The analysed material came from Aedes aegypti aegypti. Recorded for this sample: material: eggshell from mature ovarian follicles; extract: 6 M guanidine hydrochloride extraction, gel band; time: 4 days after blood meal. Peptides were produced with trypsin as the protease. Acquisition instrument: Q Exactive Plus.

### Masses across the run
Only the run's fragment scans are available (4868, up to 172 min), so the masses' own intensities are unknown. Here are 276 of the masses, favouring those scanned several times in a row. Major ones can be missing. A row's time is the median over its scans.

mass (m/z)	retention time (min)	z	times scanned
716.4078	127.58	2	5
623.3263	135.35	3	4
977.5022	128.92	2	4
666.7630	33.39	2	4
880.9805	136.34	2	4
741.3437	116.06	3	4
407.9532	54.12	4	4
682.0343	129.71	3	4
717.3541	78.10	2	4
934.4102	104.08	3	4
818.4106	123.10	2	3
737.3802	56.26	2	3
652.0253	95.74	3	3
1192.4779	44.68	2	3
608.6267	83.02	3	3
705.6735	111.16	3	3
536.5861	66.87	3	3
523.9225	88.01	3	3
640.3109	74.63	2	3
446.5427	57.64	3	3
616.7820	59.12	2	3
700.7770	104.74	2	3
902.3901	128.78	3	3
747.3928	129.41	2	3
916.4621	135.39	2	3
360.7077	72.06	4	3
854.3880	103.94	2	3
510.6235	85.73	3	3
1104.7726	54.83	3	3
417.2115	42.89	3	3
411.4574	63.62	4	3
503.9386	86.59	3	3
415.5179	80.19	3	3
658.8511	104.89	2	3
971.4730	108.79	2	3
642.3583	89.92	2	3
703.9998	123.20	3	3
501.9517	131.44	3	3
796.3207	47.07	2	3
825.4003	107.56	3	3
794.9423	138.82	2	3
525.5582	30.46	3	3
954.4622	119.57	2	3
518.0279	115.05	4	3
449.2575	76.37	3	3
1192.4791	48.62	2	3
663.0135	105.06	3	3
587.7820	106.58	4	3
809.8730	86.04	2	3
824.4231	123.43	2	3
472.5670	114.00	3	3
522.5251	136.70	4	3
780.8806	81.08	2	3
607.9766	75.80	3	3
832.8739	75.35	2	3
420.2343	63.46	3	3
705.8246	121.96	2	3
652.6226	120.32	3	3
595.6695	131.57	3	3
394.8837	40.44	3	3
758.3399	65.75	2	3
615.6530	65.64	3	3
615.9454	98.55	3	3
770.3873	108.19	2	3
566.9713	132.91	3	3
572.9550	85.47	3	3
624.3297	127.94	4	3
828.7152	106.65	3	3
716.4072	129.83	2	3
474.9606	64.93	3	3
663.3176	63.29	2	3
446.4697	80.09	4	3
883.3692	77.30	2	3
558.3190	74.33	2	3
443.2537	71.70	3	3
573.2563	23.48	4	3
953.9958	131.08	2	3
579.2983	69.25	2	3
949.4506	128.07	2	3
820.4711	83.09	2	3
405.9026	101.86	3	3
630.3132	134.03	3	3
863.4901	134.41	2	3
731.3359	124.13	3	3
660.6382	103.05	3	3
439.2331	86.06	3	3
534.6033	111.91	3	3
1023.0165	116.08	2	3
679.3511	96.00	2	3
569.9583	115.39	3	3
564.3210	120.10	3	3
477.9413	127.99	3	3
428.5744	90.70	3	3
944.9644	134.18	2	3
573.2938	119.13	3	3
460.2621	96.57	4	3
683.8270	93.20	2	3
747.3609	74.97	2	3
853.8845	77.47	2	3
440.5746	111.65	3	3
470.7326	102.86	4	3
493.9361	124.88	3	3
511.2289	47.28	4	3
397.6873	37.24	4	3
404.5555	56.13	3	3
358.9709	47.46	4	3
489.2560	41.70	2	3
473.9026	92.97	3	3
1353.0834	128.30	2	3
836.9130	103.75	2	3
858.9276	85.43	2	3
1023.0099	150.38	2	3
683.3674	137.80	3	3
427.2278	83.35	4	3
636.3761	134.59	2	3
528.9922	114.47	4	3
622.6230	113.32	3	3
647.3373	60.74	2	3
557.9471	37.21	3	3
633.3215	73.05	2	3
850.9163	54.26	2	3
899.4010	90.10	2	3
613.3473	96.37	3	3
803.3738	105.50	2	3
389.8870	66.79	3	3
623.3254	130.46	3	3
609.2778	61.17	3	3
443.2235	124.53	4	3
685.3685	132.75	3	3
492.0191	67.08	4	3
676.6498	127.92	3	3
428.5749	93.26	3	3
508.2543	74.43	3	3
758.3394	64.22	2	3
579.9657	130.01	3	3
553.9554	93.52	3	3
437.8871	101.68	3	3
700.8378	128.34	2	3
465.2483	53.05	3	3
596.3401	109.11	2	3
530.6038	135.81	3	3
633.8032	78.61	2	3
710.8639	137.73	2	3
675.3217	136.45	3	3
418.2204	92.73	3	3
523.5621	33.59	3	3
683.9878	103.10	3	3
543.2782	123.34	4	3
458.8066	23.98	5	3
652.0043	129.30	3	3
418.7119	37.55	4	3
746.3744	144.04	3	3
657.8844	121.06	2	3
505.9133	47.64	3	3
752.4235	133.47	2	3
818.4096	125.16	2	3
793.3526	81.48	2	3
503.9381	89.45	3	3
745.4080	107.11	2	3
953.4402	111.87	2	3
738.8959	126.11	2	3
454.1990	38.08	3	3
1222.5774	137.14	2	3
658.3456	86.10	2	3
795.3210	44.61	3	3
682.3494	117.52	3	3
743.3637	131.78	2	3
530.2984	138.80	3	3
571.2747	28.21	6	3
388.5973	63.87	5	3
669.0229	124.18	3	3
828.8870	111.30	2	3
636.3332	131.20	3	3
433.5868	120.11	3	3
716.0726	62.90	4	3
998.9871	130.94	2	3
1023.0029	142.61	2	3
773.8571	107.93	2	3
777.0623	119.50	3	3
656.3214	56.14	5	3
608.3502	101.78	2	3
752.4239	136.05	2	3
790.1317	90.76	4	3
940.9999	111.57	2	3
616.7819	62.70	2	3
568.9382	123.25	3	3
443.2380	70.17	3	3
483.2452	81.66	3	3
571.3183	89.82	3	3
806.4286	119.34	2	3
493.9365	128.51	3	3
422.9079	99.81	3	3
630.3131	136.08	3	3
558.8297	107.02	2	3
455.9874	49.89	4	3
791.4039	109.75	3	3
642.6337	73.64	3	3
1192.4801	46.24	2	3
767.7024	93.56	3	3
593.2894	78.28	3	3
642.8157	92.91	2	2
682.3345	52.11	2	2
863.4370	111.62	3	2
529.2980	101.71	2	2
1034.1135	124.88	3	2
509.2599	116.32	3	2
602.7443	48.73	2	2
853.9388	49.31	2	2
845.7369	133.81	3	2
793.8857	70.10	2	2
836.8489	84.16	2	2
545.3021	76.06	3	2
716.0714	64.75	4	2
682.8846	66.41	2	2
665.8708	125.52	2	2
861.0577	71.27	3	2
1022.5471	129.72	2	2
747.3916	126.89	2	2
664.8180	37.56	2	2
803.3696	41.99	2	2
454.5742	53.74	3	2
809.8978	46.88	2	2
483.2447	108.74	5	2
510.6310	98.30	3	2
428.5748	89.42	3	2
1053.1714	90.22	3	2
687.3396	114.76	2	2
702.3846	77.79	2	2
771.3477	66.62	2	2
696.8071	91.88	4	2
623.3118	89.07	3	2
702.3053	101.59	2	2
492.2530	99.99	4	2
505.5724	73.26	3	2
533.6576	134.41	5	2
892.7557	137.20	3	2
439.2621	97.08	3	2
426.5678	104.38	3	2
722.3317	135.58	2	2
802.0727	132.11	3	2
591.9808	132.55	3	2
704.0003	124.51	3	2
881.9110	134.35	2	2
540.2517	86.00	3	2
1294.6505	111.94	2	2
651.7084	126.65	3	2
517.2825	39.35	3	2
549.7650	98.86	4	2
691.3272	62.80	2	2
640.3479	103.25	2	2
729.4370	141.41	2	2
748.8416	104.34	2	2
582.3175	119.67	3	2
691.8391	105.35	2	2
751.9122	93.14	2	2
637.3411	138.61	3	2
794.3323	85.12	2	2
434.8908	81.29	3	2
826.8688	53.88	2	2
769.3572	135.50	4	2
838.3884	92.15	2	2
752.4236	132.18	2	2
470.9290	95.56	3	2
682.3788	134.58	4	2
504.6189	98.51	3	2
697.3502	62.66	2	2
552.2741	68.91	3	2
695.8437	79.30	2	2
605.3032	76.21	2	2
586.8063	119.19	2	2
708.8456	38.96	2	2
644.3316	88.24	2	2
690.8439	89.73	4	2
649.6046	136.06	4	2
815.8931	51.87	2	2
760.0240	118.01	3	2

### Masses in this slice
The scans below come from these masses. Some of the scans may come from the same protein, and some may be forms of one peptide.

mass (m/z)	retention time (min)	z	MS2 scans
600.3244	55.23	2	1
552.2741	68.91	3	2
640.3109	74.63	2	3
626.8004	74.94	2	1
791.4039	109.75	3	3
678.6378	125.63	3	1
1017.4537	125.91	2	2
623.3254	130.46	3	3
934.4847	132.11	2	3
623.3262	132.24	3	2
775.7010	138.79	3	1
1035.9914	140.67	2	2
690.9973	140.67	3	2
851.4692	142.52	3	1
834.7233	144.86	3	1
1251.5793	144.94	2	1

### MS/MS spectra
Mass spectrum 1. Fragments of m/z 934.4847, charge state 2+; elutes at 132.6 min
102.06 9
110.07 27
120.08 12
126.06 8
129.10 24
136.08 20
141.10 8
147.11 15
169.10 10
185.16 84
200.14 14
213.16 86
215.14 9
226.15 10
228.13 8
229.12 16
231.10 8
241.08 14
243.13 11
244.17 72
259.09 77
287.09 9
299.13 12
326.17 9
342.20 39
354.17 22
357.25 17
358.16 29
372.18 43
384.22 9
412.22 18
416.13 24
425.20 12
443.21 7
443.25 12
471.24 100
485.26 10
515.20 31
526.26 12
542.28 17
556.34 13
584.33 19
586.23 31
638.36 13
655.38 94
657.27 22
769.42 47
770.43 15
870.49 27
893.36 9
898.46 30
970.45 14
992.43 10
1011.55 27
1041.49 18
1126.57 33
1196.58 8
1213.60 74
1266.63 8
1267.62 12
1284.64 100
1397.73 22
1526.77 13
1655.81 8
Proposed peptide: LVEEIASDLENPSNLPK
Certainty: almost certain, 99%
From: a variant or close relative of Vitellogenin-A1 (VGA1, Q16927)
Peak annotations:
immonium E	102.06
y1-H2O	129.10
y1	147.11
a2	185.16
int(NL-CO)	200.14
b2	213.16
int(EI-CO)	215.14
y2-H2O	226.15
int(NL)	228.13
int(VE)	229.12
int(EE-CO)	231.10
int(EE-H2O)	241.08
int(EI)	243.13
y2	244.17
int(EE)	259.09
int(NPS)	299.13
b3	342.20
int(EEI-H2O)	354.17
y3	357.25
int(VEE)	358.16
int(EEI)	372.18
int(PSNL)	412.22
a4	443.25
b4	471.24
b5	584.33
y6-NH3	638.36
y7	769.42
y8	898.46
y9	1011.55
y10	1126.57
b11	1213.60
y12-H2O	1266.63
y12-NH3	1267.62
y12	1284.64
y13	1397.73
y14	1526.77
y15	1655.81

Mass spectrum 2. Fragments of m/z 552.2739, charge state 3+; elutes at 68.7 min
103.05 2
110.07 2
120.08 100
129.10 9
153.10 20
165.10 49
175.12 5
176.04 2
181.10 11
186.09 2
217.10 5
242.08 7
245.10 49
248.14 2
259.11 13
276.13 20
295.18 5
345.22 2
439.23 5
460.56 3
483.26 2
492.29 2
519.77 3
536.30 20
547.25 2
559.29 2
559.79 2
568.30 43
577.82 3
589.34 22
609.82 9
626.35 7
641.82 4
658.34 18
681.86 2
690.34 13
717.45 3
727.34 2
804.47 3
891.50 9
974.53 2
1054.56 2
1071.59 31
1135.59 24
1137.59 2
Proposed peptide: FQPM(ox)PM(ox)SSKPFGIR
Certainty: almost certain, 99%
From: Vitellogenin-A1 (VGA1, Q16927)
Peak annotations:
immonium F	120.08
y1	175.12
int(PM(ox)-CO)	217.10
int(PM(ox))	245.10
a2	248.14
b2-NH3	259.11
b2	276.13
y5++	295.18
y3	345.22
y12+++	460.56
y4	492.29
y9++	519.77
y10-CH4SO++	536.30
int(PM(ox)SSK)	547.25
y10-H2O++	559.29
y10-NH3++	559.79
y10++	568.30
y5	589.34
y11-CH4SO++	609.82
y11++	641.82
y12-CH4SO++	658.34
y12++	690.34
y7	804.47
y8	891.50
y9-CH4SO	974.53
y10-CH4SO	1071.59
y10	1135.59

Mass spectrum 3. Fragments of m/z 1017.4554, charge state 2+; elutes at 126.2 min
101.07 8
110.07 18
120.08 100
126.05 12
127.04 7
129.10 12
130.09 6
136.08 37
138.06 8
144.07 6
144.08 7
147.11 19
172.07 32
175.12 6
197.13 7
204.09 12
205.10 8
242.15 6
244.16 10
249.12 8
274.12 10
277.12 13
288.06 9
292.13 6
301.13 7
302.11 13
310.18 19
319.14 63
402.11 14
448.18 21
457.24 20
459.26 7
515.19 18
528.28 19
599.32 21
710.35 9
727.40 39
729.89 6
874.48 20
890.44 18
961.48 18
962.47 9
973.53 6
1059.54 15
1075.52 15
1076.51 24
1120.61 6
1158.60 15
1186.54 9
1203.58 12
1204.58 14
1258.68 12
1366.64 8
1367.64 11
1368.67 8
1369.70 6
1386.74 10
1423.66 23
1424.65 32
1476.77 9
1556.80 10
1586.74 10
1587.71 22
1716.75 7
Proposed peptide: NGFEYGYQNAYQAAFYK
Certainty: almost certain, 99%
From: Vitellogenin-A1 (VGA1, Q16927)
Peak annotations:
immonium Q	101.07
immonium F	120.08
y1-H2O	129.10
y1-NH3	130.09
immonium Y	136.08
a2	144.08
y1	147.11
b2	172.07
int(GF)	205.10
int(FE-CO)	249.12
int(FE)	277.12
int(YQ)	292.13
b3-H2O	301.13
b3-NH3	302.11
y2	310.18
b3	319.14
b4	448.18
y3	457.24
y4	528.28
y5	599.32
y6-NH3	710.35
y7	890.44
y8	961.48
y9	1075.52
y10-NH3	1186.54
y10	1203.58
y10 isotope	1204.58
y11	1366.64
y11 isotope	1367.64
y12	1423.66
y13	1586.74

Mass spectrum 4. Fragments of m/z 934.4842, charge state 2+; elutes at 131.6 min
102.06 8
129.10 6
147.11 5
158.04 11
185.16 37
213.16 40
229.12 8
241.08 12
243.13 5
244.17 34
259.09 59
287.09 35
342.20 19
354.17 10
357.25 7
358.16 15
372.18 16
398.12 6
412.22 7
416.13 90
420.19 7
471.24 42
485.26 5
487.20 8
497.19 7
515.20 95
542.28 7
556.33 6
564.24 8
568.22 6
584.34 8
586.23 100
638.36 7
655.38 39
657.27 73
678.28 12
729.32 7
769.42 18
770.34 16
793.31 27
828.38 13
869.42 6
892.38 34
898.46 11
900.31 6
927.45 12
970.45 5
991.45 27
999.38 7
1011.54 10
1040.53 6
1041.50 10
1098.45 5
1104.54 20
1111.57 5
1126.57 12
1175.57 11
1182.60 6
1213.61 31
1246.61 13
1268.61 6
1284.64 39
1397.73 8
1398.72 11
The same precursor as scan 1. Shared peaks include that scan's y2, y3, y7, y8, y9, y10, y12 and y13.
Proposed peptide: LVEEIASDLENPSNLPK
Certainty: almost certain, 99%
From: a variant or close relative of Vitellogenin-A1 (VGA1, Q16927)
Peak annotations:
immonium E	102.06
y1-H2O	129.10
y1	147.11
a2	185.16
b2	213.16
y2	244.17
b3	342.20
int(EEI-H2O)	354.17
y3	357.25
int(VEE)	358.16
int(EEI)	372.18
int(PSNL)	412.22
b4	471.24
b5	584.34
y6-NH3	638.36
y7	769.42
y8	898.46
y9	1011.54
y10	1126.57
b11	1213.61
y12	1284.64
y13	1397.73
y13 isotope	1398.72

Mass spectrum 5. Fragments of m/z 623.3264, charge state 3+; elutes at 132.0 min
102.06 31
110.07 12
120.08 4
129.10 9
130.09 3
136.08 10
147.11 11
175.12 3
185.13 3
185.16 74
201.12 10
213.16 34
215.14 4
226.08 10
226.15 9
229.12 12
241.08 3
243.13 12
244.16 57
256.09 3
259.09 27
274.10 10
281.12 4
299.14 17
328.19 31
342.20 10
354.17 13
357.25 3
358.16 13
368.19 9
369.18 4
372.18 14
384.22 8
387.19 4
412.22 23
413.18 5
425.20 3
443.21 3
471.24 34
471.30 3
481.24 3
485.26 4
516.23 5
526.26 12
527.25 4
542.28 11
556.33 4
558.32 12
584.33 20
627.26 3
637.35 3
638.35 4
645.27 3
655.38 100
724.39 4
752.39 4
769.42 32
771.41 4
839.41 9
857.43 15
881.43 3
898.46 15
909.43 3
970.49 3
The same neutral mass as scan 1, at another charge. Recurring here: that scan's b3, b4, b5, y1, y2, y3, y7 and y8.
Proposed peptide: LVEEIASDLENPSNLPK
Certainty: almost certain, 99%
From: a variant or close relative of Vitellogenin-A1 (VGA1, Q16927)
Peak annotations:
immonium E	102.06
y1-H2O	129.10
y1-NH3	130.09
y1	147.11
int(IA)	185.13
a2	185.16
int(VE-CO)	201.12
b2	213.16
int(EI-CO)	215.14
y2-H2O	226.15
int(VE)	229.12
int(EE-H2O)	241.08
int(EI)	243.13
y2	244.16
int(ASD-H2O)	256.09
int(EE)	259.09
int(ASD)	274.10
int(NPS-H2O)	281.12
int(NPS)	299.14
y6++	328.19
b3	342.20
int(EEI-H2O)	354.17
y3	357.25
int(VEE)	358.16
int(EEI)	372.18
int(IASD)	387.19
int(PSNL)	412.22
int(NPSN)	413.18
b4	471.24
y4	471.30
a5	556.33
y5	558.32
b5	584.33
b6-H2O	637.35
y6-NH3	638.35
b6	655.38
b7-H2O	724.39
y7-NH3	752.39
y7	769.42
b8-H2O	839.41
b8	857.43
y8-NH3	881.43
y8	898.46
b9	970.49

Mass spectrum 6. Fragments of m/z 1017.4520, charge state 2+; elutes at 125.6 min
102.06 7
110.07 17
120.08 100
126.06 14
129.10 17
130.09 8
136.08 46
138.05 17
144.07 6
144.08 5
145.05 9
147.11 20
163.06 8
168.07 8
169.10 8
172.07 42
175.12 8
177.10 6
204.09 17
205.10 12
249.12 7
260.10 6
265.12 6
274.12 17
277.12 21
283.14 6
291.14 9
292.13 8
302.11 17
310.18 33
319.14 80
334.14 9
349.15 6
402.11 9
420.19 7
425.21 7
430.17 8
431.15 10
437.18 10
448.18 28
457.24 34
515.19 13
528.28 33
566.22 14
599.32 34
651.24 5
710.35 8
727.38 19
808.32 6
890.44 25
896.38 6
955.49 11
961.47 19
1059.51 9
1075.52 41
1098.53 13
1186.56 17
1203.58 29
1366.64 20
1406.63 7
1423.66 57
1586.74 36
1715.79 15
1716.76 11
The same precursor as scan 3. Shared peaks include scan 3's y5, y7, y8, y9, y10, y11, y12 and y13.
Proposed peptide: NGFEYGYQNAYQAAFYK
Certainty: almost certain, 99%
From: Vitellogenin-A1 (VGA1, Q16927)
Peak annotations:
immonium E	102.06
immonium F	120.08
y1-H2O	129.10
y1-NH3	130.09
immonium Y	136.08
a2	144.08
y1	147.11
b2	172.07
int(GF-CO)	177.10
int(GF)	205.10
int(FE-CO)	249.12
int(FE)	277.12
a3	291.14
int(YQ)	292.13
b3-NH3	302.11
y2	310.18
b3	319.14
int(GFE)	334.14
int(GYQ)	349.15
a4	420.19
b4-H2O	430.17
b4-NH3	431.15
b4	448.18
y3	457.24
y4	528.28
y5	599.32
b6-NH3	651.24
y6-NH3	710.35
y6	727.38
y7	890.44
y8	961.47
y9	1075.52
y10-NH3	1186.56
y10	1203.58
y11	1366.64
y12-NH3	1406.63
y12	1423.66
y13	1586.74

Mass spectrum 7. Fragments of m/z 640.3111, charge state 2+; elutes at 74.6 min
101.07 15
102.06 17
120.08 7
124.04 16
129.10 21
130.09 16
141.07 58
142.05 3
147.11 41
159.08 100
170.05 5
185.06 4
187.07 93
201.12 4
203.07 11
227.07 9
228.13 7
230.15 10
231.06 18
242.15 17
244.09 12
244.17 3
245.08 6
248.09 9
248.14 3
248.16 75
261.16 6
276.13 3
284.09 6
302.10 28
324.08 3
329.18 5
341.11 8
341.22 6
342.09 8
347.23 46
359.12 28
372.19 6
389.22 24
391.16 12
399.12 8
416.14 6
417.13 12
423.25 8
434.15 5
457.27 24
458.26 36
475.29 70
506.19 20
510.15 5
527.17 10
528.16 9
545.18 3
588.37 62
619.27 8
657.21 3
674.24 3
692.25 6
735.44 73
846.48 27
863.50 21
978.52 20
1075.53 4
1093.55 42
Proposed peptide: GEDDQFIQVTK
Certainty: almost certain, 99%
From: a variant or close relative of Vitellogenin-A1 (VGA1, Q16927)
Peak annotations:
immonium Q	101.07
immonium E	102.06
immonium F	120.08
y1-H2O	129.10
y1-NH3	130.09
y1	147.11
a2	159.08
b2	187.07
int(VT)	201.12
int(DD-CO)	203.07
int(ED-H2O)	227.07
int(QV)	228.13
y2-H2O	230.15
int(DD)	231.06
int(IQ)	242.15
int(DQ)	244.09
int(ED)	245.08
int(QF-CO)	248.14
y2	248.16
int(FI)	261.16
int(QF)	276.13
b3-H2O	284.09
b3	302.10
int(QVT)	329.18
int(IQV)	341.22
y3	347.23
int(DDQ)	359.12
int(QFI)	389.22
int(DQF)	391.16
b4-H2O	399.12
b4	417.13
y7-H2O++	423.25
y4-H2O	457.27
y4-NH3	458.26
y4	475.29
int(DDQF)	506.19
b5-H2O	527.17
b5-NH3	528.16
b5	545.18
y5	588.37
b6-H2O	674.24
b6	692.25
y6	735.44
y7-NH3	846.48
y7	863.50
y8	978.52
y9	1093.55

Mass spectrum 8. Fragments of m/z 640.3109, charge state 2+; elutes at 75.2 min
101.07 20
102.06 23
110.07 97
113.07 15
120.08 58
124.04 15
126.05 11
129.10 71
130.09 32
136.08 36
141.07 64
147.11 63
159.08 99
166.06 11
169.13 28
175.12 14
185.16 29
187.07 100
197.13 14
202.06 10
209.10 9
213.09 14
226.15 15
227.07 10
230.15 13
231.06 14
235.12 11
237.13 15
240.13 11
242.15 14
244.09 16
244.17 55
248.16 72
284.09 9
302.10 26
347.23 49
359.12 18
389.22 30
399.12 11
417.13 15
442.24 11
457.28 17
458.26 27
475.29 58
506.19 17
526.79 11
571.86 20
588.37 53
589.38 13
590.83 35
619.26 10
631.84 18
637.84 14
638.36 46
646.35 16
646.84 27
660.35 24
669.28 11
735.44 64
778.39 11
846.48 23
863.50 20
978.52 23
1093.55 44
Same precursor as scan 7. Shared peaks include scan 7's y2, y3, y4, y5, y6, y7, y8 and y9.
Proposed peptide: GEDDQFIQVTK
Certainty: almost certain, 99%
From: a variant or close relative of Vitellogenin-A1 (VGA1, Q16927)
Peak annotations:
immonium Q	101.07
immonium E	102.06
immonium F	120.08
y1-H2O	129.10
y1-NH3	130.09
y1	147.11
a2	159.08
b2	187.07
y2-H2O	230.15
int(DD)	231.06
int(IQ)	242.15
int(DQ)	244.09
y2	248.16
b3-H2O	284.09
b3	302.10
y3	347.23
int(DDQ)	359.12
int(QFI)	389.22
b4-H2O	399.12
b4	417.13
y4-H2O	457.28
y4-NH3	458.26
y4	475.29
int(DDQF)	506.19
y5	588.37
y6	735.44
y7	863.50
y8	978.52
y9	1093.55

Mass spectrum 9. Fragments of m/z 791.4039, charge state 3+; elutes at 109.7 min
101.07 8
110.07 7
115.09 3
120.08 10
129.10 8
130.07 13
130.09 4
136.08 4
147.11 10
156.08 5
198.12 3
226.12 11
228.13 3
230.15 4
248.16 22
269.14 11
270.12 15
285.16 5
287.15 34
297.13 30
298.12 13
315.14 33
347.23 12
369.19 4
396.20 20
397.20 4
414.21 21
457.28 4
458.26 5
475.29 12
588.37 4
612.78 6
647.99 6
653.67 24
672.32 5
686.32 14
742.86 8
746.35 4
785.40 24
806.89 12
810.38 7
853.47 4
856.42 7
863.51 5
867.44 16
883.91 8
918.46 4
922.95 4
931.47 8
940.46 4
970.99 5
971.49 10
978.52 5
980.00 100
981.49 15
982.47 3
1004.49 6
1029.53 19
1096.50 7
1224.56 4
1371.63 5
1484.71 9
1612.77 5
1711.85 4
Compared with scan 7, the neutral mass is about 1092.58 Da heavier. Shared peaks include scan 7's y1, y2, y3, y4, y5 and y8.
Proposed peptide: QWVPQGQLRGEDDQFIQVTK
Certainty: almost certain, 99%
From: a variant or close relative of Vitellogenin-A1 (VGA1, Q16927)
Peak annotations:
a1	101.07
immonium F	120.08
y1-H2O	129.10
y1-NH3	130.09
y1	147.11
int(PQ-CO)	198.12
int(PQ)	226.12
int(QV)	228.13
y2-H2O	230.15
y2	248.16
a2	287.15
b2-H2O	297.13
b2-NH3	298.12
b2	315.14
y3	347.23
b3-H2O	396.20
b3	414.21
y4-H2O	457.28
y4-NH3	458.26
y4	475.29
y5	588.37
y17+++	653.67
b13-H2O++	746.35
precursor-H2O+++	785.40
b14-H2O++	810.38
y15++	867.44
b15-H2O++	883.91
y16-NH3++	922.95
y16++	931.47
b16-H2O++	940.46
y17-H2O++	970.99
y17-NH3++	971.49
y8	978.52
y17++	980.00
b17-H2O++	1004.49
y18++	1029.53

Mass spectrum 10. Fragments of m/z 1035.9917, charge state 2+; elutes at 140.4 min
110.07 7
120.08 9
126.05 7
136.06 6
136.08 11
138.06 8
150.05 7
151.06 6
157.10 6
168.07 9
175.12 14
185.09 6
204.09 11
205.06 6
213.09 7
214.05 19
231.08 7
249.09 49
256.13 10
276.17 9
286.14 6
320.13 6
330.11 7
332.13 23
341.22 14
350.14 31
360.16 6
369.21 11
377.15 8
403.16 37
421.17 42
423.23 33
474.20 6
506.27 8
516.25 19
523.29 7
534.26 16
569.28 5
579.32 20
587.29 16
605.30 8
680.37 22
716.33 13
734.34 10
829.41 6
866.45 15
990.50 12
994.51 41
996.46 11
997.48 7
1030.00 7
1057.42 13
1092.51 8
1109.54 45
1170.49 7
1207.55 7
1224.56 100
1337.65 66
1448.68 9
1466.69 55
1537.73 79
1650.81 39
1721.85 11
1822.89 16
Proposed peptide: TM(ox)TALAELDDQWTGVFTR
Certainty: almost certain, 99%
From: Vitellogenin-A1 (VGA1, Q16927)
Peak annotations:
immonium F	120.08
int(GV)	157.10
y1	175.12
b2-CH4SO	185.09
b2-H2O	231.08
b2	249.09
y2	276.17
int(M(ox)TA)	320.13
b3-H2O	332.13
b3	350.14
b4-H2O	403.16
b4	421.17
y3	423.23
a5	506.27
b5-H2O	516.25
b5	534.26
y5	579.32
b6-H2O	587.29
b6	605.30
y6	680.37
b7-H2O	716.33
b7	734.34
b8-H2O	829.41
y7	866.45
y8	994.51
y9-NH3	1092.51
y9	1109.54
y10-NH3	1207.55
y10	1224.56
y11	1337.65
y12-H2O	1448.68
y12	1466.69
y13	1537.73
y14	1650.81
y15	1721.85
y16	1822.89

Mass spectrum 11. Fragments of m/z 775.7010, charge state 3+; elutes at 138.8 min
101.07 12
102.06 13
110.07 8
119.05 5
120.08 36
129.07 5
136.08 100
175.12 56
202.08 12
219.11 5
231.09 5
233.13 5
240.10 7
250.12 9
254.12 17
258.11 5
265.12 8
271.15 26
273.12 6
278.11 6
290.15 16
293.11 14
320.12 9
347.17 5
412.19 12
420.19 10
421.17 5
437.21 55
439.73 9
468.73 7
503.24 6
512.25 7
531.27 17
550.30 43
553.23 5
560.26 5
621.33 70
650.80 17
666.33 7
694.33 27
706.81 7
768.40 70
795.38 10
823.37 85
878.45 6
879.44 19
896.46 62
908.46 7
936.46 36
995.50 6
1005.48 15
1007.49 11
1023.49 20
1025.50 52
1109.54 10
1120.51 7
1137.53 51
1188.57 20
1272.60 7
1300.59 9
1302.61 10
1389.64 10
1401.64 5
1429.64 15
Proposed peptide: NRPYYELSNYEQFAIFDR
Certainty: almost certain, 99%
From: a variant or close relative of Vitellogenin-A1 (VGA1, Q16927)
Peak annotations:
immonium Q	101.07
immonium E	102.06
immonium F	120.08
immonium Y	136.08
y1	175.12
int(SN)	202.08
y3++	219.11
int(EQ-H2O)	240.10
int(NY-CO)	250.12
b2-NH3	254.12
int(EQ)	258.11
int(YE-CO)	265.12
b2	271.15
y2-NH3	273.12
int(NY)	278.11
y2	290.15
int(YE)	293.11
int(QFA)	347.17
b6++	412.19
y3-NH3	420.19
int(YEQ)	421.17
y3	437.21
y7-H2O++	439.73
b7++	468.73
b8-H2O++	503.24
b8++	512.25
b4	531.27
y4	550.30
int(PYYE)	553.23
b9-H2O++	560.26
y5	621.33
b10++	650.80
a5	666.33
b5	694.33
b11-NH3++	706.81
y6	768.40
a6	795.38
b6	823.37
y7-H2O	878.45
y7-NH3	879.44
y7	896.46
a7	908.46
b7	936.46
a8	995.50
b8-H2O	1005.48
y8-H2O	1007.49
b8	1023.49
y8	1025.50
a9	1109.54
b9-NH3	1120.51
b9	1137.53
y9	1188.57
a10	1272.60
b10	1300.59
y10	1302.61
y11	1389.64
a11	1401.64
b11	1429.64

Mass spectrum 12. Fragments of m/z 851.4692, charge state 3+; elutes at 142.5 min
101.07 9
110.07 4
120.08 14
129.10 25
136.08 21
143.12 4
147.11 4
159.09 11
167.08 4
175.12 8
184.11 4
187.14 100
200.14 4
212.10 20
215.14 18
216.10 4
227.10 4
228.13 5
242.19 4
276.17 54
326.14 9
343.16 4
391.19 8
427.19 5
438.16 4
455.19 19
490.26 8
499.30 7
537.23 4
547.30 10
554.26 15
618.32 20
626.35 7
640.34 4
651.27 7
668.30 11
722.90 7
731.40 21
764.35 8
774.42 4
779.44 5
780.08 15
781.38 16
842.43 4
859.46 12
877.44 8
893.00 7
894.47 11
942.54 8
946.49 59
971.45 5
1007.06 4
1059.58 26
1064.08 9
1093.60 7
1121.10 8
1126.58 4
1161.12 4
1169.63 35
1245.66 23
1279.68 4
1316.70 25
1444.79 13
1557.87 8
Proposed peptide: TIPNNEVNILKAWISQLQVDTR
Certainty: almost certain, 99%
From: Vitellogenin-A1 (VGA1, Q16927)
Peak annotations:
immonium Q	101.07
immonium W	159.09
y1	175.12
int(PN-CO)	184.11
a2	187.14
int(KA)	200.14
int(PN)	212.10
b2	215.14
int(SQ)	216.10
int(NI)	228.13
int(LK)	242.19
y2	276.17
int(PNN)	326.14
int(NEV)	343.16
y3	391.19
int(PNNE)	455.19
y4	490.26
int(LKAW)	499.30
int(PNNEV)	554.26
y5	618.32
int(PNNEVN)	668.30
y12++	722.90
y6	731.40
y13++	779.44
y20+++	780.08
y7-NH3	842.43
y7	859.46
y15++	893.00
y16++	942.54
y8	946.49
y17++	1007.06
y9	1059.58
y18++	1064.08
y19++	1121.10
y20-NH3++	1161.12
y20++	1169.63
y10	1245.66
y11	1316.70
y12	1444.79
y13	1557.87

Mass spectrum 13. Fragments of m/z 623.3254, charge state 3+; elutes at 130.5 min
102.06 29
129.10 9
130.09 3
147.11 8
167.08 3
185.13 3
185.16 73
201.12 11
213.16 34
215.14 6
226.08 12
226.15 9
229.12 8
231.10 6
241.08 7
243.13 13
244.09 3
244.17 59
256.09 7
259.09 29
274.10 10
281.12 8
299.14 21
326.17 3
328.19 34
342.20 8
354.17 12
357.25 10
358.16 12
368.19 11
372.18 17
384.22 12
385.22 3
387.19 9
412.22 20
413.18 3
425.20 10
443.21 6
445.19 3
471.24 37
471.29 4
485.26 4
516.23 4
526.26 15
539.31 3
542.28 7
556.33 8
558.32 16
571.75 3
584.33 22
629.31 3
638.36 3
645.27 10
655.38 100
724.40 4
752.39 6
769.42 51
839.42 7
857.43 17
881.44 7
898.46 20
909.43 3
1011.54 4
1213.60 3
The same neutral mass as scan 1, in a different charge state, but 2 min earlier. The peaks in common include that scan's b5, b11, y1, y2, y3, y7, y8 and y9.
Proposed peptide: LVEEIASDLENPSNLPK
Certainty: almost certain, 99%
From: a variant or close relative of Vitellogenin-A1 (VGA1, Q16927)
Peak annotations:
immonium E	102.06
y1-H2O	129.10
y1-NH3	130.09
y1	147.11
int(IA)	185.13
a2	185.16
int(VE-CO)	201.12
b2	213.16
int(EI-CO)	215.14
int(EN-H2O)	226.08
y2-H2O	226.15
int(VE)	229.12
int(EE-CO)	231.10
int(EE-H2O)	241.08
int(EI)	243.13
int(EN)	244.09
y2	244.17
int(ASD-H2O)	256.09
int(EE)	259.09
int(ASD)	274.10
int(NPS-H2O)	281.12
int(NPS)	299.14
y6++	328.19
b3	342.20
int(EEI-H2O)	354.17
y3	357.25
int(VEE)	358.16
int(EEI)	372.18
y7++	385.22
int(IASD)	387.19
int(PSNL)	412.22
int(NPSN)	413.18
int(SDLE)	445.19
b4	471.24
y4	471.29
y5	558.32
b5	584.33
b7-H2O	724.40
y7-NH3	752.39
y7	769.42
b8-H2O	839.42
b8	857.43
y8-NH3	881.44
y8	898.46
y9	1011.54
b11	1213.60

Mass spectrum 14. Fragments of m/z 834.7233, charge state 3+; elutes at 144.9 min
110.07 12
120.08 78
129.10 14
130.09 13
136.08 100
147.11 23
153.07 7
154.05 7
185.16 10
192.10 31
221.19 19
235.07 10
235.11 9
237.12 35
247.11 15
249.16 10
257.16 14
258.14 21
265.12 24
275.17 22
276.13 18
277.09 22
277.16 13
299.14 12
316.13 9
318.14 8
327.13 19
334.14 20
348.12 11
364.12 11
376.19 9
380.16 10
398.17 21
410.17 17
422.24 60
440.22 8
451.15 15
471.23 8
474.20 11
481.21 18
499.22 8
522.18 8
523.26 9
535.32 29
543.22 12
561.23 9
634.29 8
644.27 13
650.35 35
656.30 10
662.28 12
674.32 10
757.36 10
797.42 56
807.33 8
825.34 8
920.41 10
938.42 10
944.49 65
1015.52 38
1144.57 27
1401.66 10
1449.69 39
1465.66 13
Proposed peptide: YTSFYYLVSSM(ox)EAFFDIFQK
Certainty: almost certain, 99%
From: a variant or close relative of Vitellogenin-A1 (VGA1, Q16927)
Peak annotations:
immonium F	120.08
y1-H2O	129.10
y1-NH3	130.09
immonium Y	136.08
y1	147.11
int(SM(ox))	235.07
int(SF)	235.11
a2	237.12
b2-H2O	247.11
int(YL-CO)	249.16
y2-H2O	257.16
y2-NH3	258.14
b2	265.12
y2	275.17
int(FQ)	276.13
int(M(ox)E)	277.09
int(YL)	277.16
int(YY-CO)	299.14
int(YY)	327.13
b3-H2O	334.14
int(M(ox)EA)	348.12
int(SM(ox)E)	364.12
int(FDI)	376.19
int(SFY-H2O)	380.16
int(SFY)	398.17
int(FFD)	410.17
y3	422.24
int(SSM(ox)E)	451.15
a4	471.23
int(FYY)	474.20
b4-H2O	481.21
b4	499.22
int(FFDI)	523.26
y4	535.32
int(SFYY)	561.23
a5	634.29
b5-H2O	644.27
y5	650.35
b5	662.28
y6	797.42
b7-H2O	920.41
b7	938.42
y7	944.49
y8	1015.52
y9	1144.57
y12-CH4SO	1401.66
y12	1465.66

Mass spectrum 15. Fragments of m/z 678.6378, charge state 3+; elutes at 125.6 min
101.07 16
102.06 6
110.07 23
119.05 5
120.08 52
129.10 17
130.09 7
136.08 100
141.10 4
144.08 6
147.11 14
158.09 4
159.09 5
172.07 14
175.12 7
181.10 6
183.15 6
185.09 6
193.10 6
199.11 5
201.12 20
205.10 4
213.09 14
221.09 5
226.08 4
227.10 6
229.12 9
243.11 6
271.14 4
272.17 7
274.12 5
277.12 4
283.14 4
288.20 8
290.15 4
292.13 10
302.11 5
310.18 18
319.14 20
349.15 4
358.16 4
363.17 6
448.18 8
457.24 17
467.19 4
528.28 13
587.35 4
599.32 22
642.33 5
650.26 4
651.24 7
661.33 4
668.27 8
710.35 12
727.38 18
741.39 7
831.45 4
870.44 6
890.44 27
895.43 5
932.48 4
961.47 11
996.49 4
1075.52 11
Same neutral mass as scan 6, at another charge and at about the same time. Shared peaks include that scan's y2, y3, y4, y5, y6, y7, y8 and y9.
Proposed peptide: NGFEYGYQNAYQAAFYK
Certainty: almost certain, 99%
From: Vitellogenin-A1 (VGA1, Q16927)
Peak annotations:
immonium Q	101.07
immonium E	102.06
immonium F	120.08
y1-H2O	129.10
y1-NH3	130.09
immonium Y	136.08
a2	144.08
y1	147.11
b2	172.07
int(YG-CO)	193.10
int(GF)	205.10
int(YG)	221.09
int(QN)	243.11
int(QAA)	271.14
int(FE)	277.12
int(AAF)	290.15
int(YQ)	292.13
b3-NH3	302.11
y2	310.18
b3	319.14
int(GYQ)	349.15
int(AYQ)	363.17
b4	448.18
y3	457.24
y4	528.28
y5	599.32
b6-H2O	650.26
b6-NH3	651.24
b6	668.27
y6-NH3	710.35
y6	727.38
y7	890.44
y8	961.47
y9	1075.52

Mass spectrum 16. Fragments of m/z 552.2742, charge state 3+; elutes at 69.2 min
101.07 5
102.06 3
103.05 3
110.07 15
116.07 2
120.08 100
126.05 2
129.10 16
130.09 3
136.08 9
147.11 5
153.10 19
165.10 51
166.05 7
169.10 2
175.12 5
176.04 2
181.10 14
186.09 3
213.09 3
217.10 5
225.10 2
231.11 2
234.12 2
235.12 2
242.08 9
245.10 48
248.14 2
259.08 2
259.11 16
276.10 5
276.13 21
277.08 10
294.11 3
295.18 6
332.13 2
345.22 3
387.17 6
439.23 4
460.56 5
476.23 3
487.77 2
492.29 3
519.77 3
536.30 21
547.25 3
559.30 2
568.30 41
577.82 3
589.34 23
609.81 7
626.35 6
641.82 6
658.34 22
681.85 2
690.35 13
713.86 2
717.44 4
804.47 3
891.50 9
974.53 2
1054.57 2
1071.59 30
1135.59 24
The same precursor as scan 2. The peaks in common include that scan's y7, y8, y9++, y10, y10++, y11++, y12++ and y12+++.
Proposed peptide: FQPM(ox)PM(ox)SSKPFGIR
Certainty: almost certain, 99%
From: Vitellogenin-A1 (VGA1, Q16927)
Peak annotations:
immonium Q	101.07
immonium F	120.08
y1	175.12
int(PM(ox)-CO)	217.10
int(PM(ox))	245.10
a2	248.14
b2-NH3	259.11
b2	276.13
y5++	295.18
int(PM(ox)S)	332.13
y3	345.22
y12+++	460.56
y4	492.29
y9++	519.77
y10-CH4SO++	536.30
int(PM(ox)SSK)	547.25
y10-H2O++	559.30
y10++	568.30
y5	589.34
y11-CH4SO++	609.81
y11++	641.82
y12-CH4SO++	658.34
y12++	690.35
y6	717.44
y7	804.47
y8	891.50
y10-CH4SO	1071.59
y10	1135.59

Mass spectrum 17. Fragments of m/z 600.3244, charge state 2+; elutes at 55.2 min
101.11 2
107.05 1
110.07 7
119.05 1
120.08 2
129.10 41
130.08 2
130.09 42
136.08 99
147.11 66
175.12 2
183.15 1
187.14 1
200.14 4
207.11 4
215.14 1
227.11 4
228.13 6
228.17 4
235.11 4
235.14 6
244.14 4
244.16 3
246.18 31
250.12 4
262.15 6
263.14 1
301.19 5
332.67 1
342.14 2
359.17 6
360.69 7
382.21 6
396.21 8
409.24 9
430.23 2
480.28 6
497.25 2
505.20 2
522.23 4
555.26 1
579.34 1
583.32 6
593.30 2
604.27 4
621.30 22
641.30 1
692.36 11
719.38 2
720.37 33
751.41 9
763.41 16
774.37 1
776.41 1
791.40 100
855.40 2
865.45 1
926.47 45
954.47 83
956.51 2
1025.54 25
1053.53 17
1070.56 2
Proposed peptide: SRDYVVAYVK
Certainty: almost certain, 99%
From: Vitellogenin-A1 (VGA1, Q16927)
Peak annotations:
immonium K	101.11
y1-H2O	129.10
y1-NH3	130.09
immonium Y	136.08
y1	147.11
int(AY-CO)	207.11
b2-NH3	227.11
y2-H2O	228.17
int(AY)	235.11
int(YV-CO)	235.14
b2	244.14
y2	246.18
int(YV)	263.14
b3-NH3	342.14
b3	359.17
b6++	360.69
b7++	396.21
y3	409.24
y4	480.28
b4-NH3	505.20
b4	522.23
y5	579.34
a5	593.30
b5-NH3	604.27
b5	621.30
b6	720.37
a7	763.41
b7-NH3	774.37
b7	791.40
a8	926.47
b8	954.47
y8	956.51
a9	1025.54
b9	1053.53

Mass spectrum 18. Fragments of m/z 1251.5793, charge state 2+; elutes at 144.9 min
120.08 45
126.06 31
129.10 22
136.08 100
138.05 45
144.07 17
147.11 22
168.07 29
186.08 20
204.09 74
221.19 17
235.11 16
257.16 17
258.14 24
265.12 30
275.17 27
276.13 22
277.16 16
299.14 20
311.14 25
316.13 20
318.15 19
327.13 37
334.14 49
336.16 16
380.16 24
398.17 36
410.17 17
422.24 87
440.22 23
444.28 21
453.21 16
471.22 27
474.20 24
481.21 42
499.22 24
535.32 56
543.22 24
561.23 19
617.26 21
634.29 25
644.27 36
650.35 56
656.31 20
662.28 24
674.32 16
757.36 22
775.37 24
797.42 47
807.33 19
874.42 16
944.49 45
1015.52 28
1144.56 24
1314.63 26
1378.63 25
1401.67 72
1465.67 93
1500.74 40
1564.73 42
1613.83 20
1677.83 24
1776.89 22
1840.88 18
Same neutral mass as scan 14, at another charge and at about the same time. Recurring here: scan 14's y3, y4, y5, y6, y7, y8, y9 and y12.
Proposed peptide: YTSFYYLVSSM(ox)EAFFDIFQK
Certainty: almost certain, 99%
From: a variant or close relative of Vitellogenin-A1 (VGA1, Q16927)
Peak annotations:
immonium F	120.08
y1-H2O	129.10
immonium Y	136.08
y1	147.11
int(SF)	235.11
y2-H2O	257.16
y2-NH3	258.14
b2	265.12
y2	275.17
int(FQ)	276.13
int(YL)	277.16
int(YY-CO)	299.14
int(FY)	311.14
int(TSF-H2O)	318.15
int(YY)	327.13
b3-H2O	334.14
int(TSF)	336.16
int(SFY-H2O)	380.16
int(SFY)	398.17
int(FFD)	410.17
y3	422.24
int(YYL)	440.22
a4	471.22
int(FYY)	474.20
b4-H2O	481.21
b4	499.22
y4	535.32
int(SFYY)	561.23
a5	634.29
b5-H2O	644.27
y5	650.35
b5	662.28
y6	797.42
b6-H2O	807.33
y7	944.49
y8	1015.52
y9	1144.56
y11-CH4SO	1314.63
y11	1378.63
y12-CH4SO	1401.67
y12	1465.67
y13-CH4SO	1500.74
y13	1564.73
y14-CH4SO	1613.83
y14	1677.83
y15-CH4SO	1776.89
y15	1840.88

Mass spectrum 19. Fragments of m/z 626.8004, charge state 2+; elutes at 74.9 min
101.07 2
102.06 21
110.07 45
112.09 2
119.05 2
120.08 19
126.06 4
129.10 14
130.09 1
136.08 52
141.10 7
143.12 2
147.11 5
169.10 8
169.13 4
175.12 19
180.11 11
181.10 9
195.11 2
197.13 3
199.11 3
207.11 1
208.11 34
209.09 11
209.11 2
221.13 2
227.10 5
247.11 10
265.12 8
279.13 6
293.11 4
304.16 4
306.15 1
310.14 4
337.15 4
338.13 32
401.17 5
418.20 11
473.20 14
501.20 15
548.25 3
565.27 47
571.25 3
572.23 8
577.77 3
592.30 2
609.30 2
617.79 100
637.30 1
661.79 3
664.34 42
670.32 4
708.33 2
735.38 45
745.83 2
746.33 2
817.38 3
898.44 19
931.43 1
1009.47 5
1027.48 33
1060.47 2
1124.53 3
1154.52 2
Proposed peptide: QPEYAVFNER
Certainty: almost certain, 99%
From: Vitellogenin-A1 (VGA1, Q16927)
Peak annotations:
a1	101.07
immonium E	102.06
immonium R-NH3	112.09
immonium F	120.08
immonium Y	136.08
y1	175.12
int(PE-CO)	199.11
b2-H2O	208.11
b2-NH3	209.09
b2-H2O isotope	209.11
int(PE)	227.10
int(EY-CO)	265.12
int(EY)	293.11
y2	304.16
b3-H2O	337.15
b3-NH3	338.13
y3-NH3	401.17
y3	418.20
b4-NH3	501.20
y4-NH3	548.25
y4	565.27
b5-H2O	571.25
b5-NH3	572.23
precursor-H2O++	617.79
y5	664.34
b6-H2O	670.32
y6	735.38
b7-H2O	817.38
y7	898.44
b8-H2O	931.43
y8-H2O	1009.47
y8	1027.48
b9-H2O	1060.47
y9	1124.53

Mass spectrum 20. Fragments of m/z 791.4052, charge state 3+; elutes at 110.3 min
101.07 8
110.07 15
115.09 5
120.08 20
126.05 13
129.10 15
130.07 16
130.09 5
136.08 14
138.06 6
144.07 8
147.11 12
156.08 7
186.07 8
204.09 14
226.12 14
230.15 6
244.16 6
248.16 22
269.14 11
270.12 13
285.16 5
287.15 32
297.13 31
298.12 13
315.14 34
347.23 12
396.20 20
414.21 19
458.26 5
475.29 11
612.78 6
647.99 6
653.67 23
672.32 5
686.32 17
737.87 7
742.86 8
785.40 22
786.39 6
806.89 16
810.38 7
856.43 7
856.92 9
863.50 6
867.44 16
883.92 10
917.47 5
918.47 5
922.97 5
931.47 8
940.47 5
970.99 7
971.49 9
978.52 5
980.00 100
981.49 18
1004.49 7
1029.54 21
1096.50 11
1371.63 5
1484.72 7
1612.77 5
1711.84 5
The same precursor as scan 9. The peaks in common include that scan's y3, y4, y8, y15++, y16++, y17++, y17+++ and y18++.
Proposed peptide: QWVPQGQLRGEDDQFIQVTK
Certainty: almost certain, 99%
From: a variant or close relative of Vitellogenin-A1 (VGA1, Q16927)
Peak annotations:
a1	101.07
immonium F	120.08
y1-H2O	129.10
y1-NH3	130.09
y1	147.11
int(PQ)	226.12
y2-H2O	230.15
y2	248.16
a2	287.15
b2-H2O	297.13
b2-NH3	298.12
b2	315.14
y3	347.23
b3-H2O	396.20
b3	414.21
y4-NH3	458.26
y4	475.29
y17+++	653.67
precursor-H2O+++	785.40
b14-H2O++	810.38
y7	863.50
y15++	867.44
b15-H2O++	883.92
y16-NH3++	922.97
y16++	931.47
b16-H2O++	940.47
y17-H2O++	970.99
y17-NH3++	971.49
y8	978.52
y17++	980.00
b17-H2O++	1004.49
y18++	1029.54

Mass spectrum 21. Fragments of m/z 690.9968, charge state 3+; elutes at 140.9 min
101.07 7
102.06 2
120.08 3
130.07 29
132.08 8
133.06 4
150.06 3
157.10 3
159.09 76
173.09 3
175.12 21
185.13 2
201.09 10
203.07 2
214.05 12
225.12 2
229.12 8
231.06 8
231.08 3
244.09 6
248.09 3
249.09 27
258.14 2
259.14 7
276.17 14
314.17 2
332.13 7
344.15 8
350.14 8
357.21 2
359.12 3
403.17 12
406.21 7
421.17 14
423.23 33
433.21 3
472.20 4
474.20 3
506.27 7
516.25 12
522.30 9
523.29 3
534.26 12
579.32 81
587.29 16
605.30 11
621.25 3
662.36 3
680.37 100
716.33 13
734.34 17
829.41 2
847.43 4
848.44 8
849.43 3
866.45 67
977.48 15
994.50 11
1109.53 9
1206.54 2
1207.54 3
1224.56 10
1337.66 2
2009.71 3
The same neutral mass as scan 10, at another charge. Recurring here: scan 10's y3, y5, y6, y7, y8, y9, y10 and y11.
Proposed peptide: TM(ox)TALAELDDQWTGVFTR
Certainty: almost certain, 99%
From: Vitellogenin-A1 (VGA1, Q16927)
Peak annotations:
immonium Q	101.07
immonium E	102.06
immonium F	120.08
int(GV)	157.10
immonium W	159.09
int(TA)	173.09
y1	175.12
int(AL)	185.13
int(AE)	201.09
int(DD-CO)	203.07
int(LD)	229.12
int(DD)	231.06
b2-H2O	231.08
int(DQ)	244.09
b2	249.09
int(TGV)	258.14
y2-NH3	259.14
y2	276.17
int(LAE)	314.17
b3-H2O	332.13
int(LDD)	344.15
b3	350.14
int(TALA)	357.21
int(DDQ)	359.12
b4-H2O	403.17
y3-NH3	406.21
b4	421.17
y3	423.23
int(M(ox)TAL)	433.21
int(LDDQ)	472.20
a5	506.27
b5-H2O	516.25
y4	522.30
b5	534.26
y5	579.32
b6-H2O	587.29
b6	605.30
y6-H2O	662.36
y6	680.37
b7-H2O	716.33
b7	734.34
b8-H2O	829.41
b8	847.43
y7-H2O	848.44
y7-NH3	849.43
y7	866.45
y8-NH3	977.48
y8	994.50
y9	1109.53
y10-H2O	1206.54
y10-NH3	1207.54
y10	1224.56
y11	1337.66

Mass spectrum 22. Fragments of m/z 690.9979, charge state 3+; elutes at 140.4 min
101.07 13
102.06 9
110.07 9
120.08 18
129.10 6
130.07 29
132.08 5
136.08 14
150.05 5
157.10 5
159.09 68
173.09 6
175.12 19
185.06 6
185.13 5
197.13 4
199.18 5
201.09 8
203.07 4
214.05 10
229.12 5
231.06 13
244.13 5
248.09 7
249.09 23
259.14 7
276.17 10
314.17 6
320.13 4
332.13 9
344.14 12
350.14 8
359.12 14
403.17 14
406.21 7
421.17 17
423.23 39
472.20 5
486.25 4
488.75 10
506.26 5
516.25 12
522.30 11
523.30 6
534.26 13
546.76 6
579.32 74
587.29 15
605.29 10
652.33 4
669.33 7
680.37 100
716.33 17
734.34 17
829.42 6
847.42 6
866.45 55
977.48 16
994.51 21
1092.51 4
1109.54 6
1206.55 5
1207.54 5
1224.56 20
The same neutral mass as scan 10, in a different charge state and at about the same time. Recurring here: scan 10's y2, y3, y5, y6, y7, y8, y9 and y10.
Proposed peptide: TM(ox)TALAELDDQWTGVFTR
Certainty: almost certain, 99%
From: Vitellogenin-A1 (VGA1, Q16927)
Peak annotations:
immonium Q	101.07
immonium E	102.06
immonium F	120.08
int(GV-CO)	129.10
int(GV)	157.10
immonium W	159.09
int(TA)	173.09
y1	175.12
int(AL)	185.13
int(AE)	201.09
int(DD-CO)	203.07
int(LD)	229.12
int(DD)	231.06
b2	249.09
y2-NH3	259.14
y2	276.17
int(LAE)	314.17
int(M(ox)TA)	320.13
b3-H2O	332.13
int(LDD)	344.14
b3	350.14
int(DDQ)	359.12
b4-H2O	403.17
y3-NH3	406.21
b4	421.17
y3	423.23
int(LDDQ)	472.20
y8-H2O++	488.75
a5	506.26
b5-H2O	516.25
y4	522.30
b5	534.26
y9-NH3++	546.76
y5	579.32
b6-H2O	587.29
b6	605.29
y11++	669.33
y6	680.37
b7-H2O	716.33
b7	734.34
b8	847.42
y7	866.45
y8-NH3	977.48
y8	994.51
y9-NH3	1092.51
y9	1109.54
y10-H2O	1206.55
y10-NH3	1207.54
y10	1224.56

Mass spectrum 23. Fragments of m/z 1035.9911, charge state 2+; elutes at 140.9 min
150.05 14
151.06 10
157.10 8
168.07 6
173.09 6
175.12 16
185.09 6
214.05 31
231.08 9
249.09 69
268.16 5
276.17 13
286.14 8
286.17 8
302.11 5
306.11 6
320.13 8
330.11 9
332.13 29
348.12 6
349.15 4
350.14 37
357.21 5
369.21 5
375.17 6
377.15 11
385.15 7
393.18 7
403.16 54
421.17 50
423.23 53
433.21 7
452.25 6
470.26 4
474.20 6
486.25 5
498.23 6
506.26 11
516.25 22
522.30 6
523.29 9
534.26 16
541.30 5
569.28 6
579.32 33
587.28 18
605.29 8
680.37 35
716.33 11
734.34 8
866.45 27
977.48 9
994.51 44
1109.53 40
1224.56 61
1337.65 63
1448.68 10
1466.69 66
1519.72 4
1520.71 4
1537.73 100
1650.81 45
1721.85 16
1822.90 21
The same neutral mass as scan 21, in a different charge state and at about the same time. Recurring here: scan 21's y4, y5, y6, y7, y8, y9, y10 and y11.
Proposed peptide: TM(ox)TALAELDDQWTGVFTR
Certainty: almost certain, 99%
From: Vitellogenin-A1 (VGA1, Q16927)
Peak annotations:
int(GV)	157.10
int(TA)	173.09
y1	175.12
b2-CH4SO	185.09
b2-H2O	231.08
b2	249.09
int(TAL-H2O)	268.16
y2	276.17
b3-CH4SO	286.14
int(TAL)	286.17
int(M(ox)TA-H2O)	302.11
int(M(ox)TA)	320.13
b3-H2O	332.13
b3	350.14
int(TALA)	357.21
a4	393.18
b4-H2O	403.16
b4	421.17
y3	423.23
int(M(ox)TAL)	433.21
b5-CH4SO	470.26
a5	506.26
b5-H2O	516.25
y4	522.30
b5	534.26
b6-CH4SO	541.30
y5	579.32
b6-H2O	587.28
b6	605.29
y6	680.37
b7-H2O	716.33
b7	734.34
y7	866.45
y8-NH3	977.48
y8	994.51
y9	1109.53
y10	1224.56
y11	1337.65
y12-H2O	1448.68
y12	1466.69
y13-H2O	1519.72
y13-NH3	1520.71
y13	1537.73
y14	1650.81
y15	1721.85
y16	1822.90

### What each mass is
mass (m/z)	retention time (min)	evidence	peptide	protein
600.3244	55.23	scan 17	SRDYVVAYVK	VGA1
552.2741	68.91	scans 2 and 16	FQPM(ox)PM(ox)SSKPFGIR	VGA1
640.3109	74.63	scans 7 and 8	GEDDQFIQVTK	a variant or close relative of VGA1
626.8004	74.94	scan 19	QPEYAVFNER	VGA1
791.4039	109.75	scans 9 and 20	QWVPQGQLRGEDDQFIQVTK	a variant or close relative of VGA1
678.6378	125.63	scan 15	NGFEYGYQNAYQAAFYK	VGA1
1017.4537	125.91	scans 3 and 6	NGFEYGYQNAYQAAFYK	VGA1
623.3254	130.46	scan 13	LVEEIASDLENPSNLPK	a variant or close relative of VGA1
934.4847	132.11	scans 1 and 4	LVEEIASDLENPSNLPK	a variant or close relative of VGA1
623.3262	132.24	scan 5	LVEEIASDLENPSNLPK	a variant or close relative of VGA1
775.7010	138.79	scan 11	NRPYYELSNYEQFAIFDR	a variant or close relative of VGA1
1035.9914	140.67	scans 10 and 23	TM(ox)TALAELDDQWTGVFTR	VGA1
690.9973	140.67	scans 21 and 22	TM(ox)TALAELDDQWTGVFTR	VGA1
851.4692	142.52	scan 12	TIPNNEVNILKAWISQLQVDTR	VGA1
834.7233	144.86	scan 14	YTSFYYLVSSM(ox)EAFFDIFQK	a variant or close relative of VGA1
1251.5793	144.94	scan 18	YTSFYYLVSSM(ox)EAFFDIFQK	a variant or close relative of VGA1

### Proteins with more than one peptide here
- Scans 1, 2, 3, 4, 5, 6, 7, 8, 9, 10, 11, 12, 13, 14, 15, 16, 17, 18, 19, 20, 21, 22 and 23: 11 peptides of Vitellogenin-A1 (VGA1, Q16927) or of its close relatives.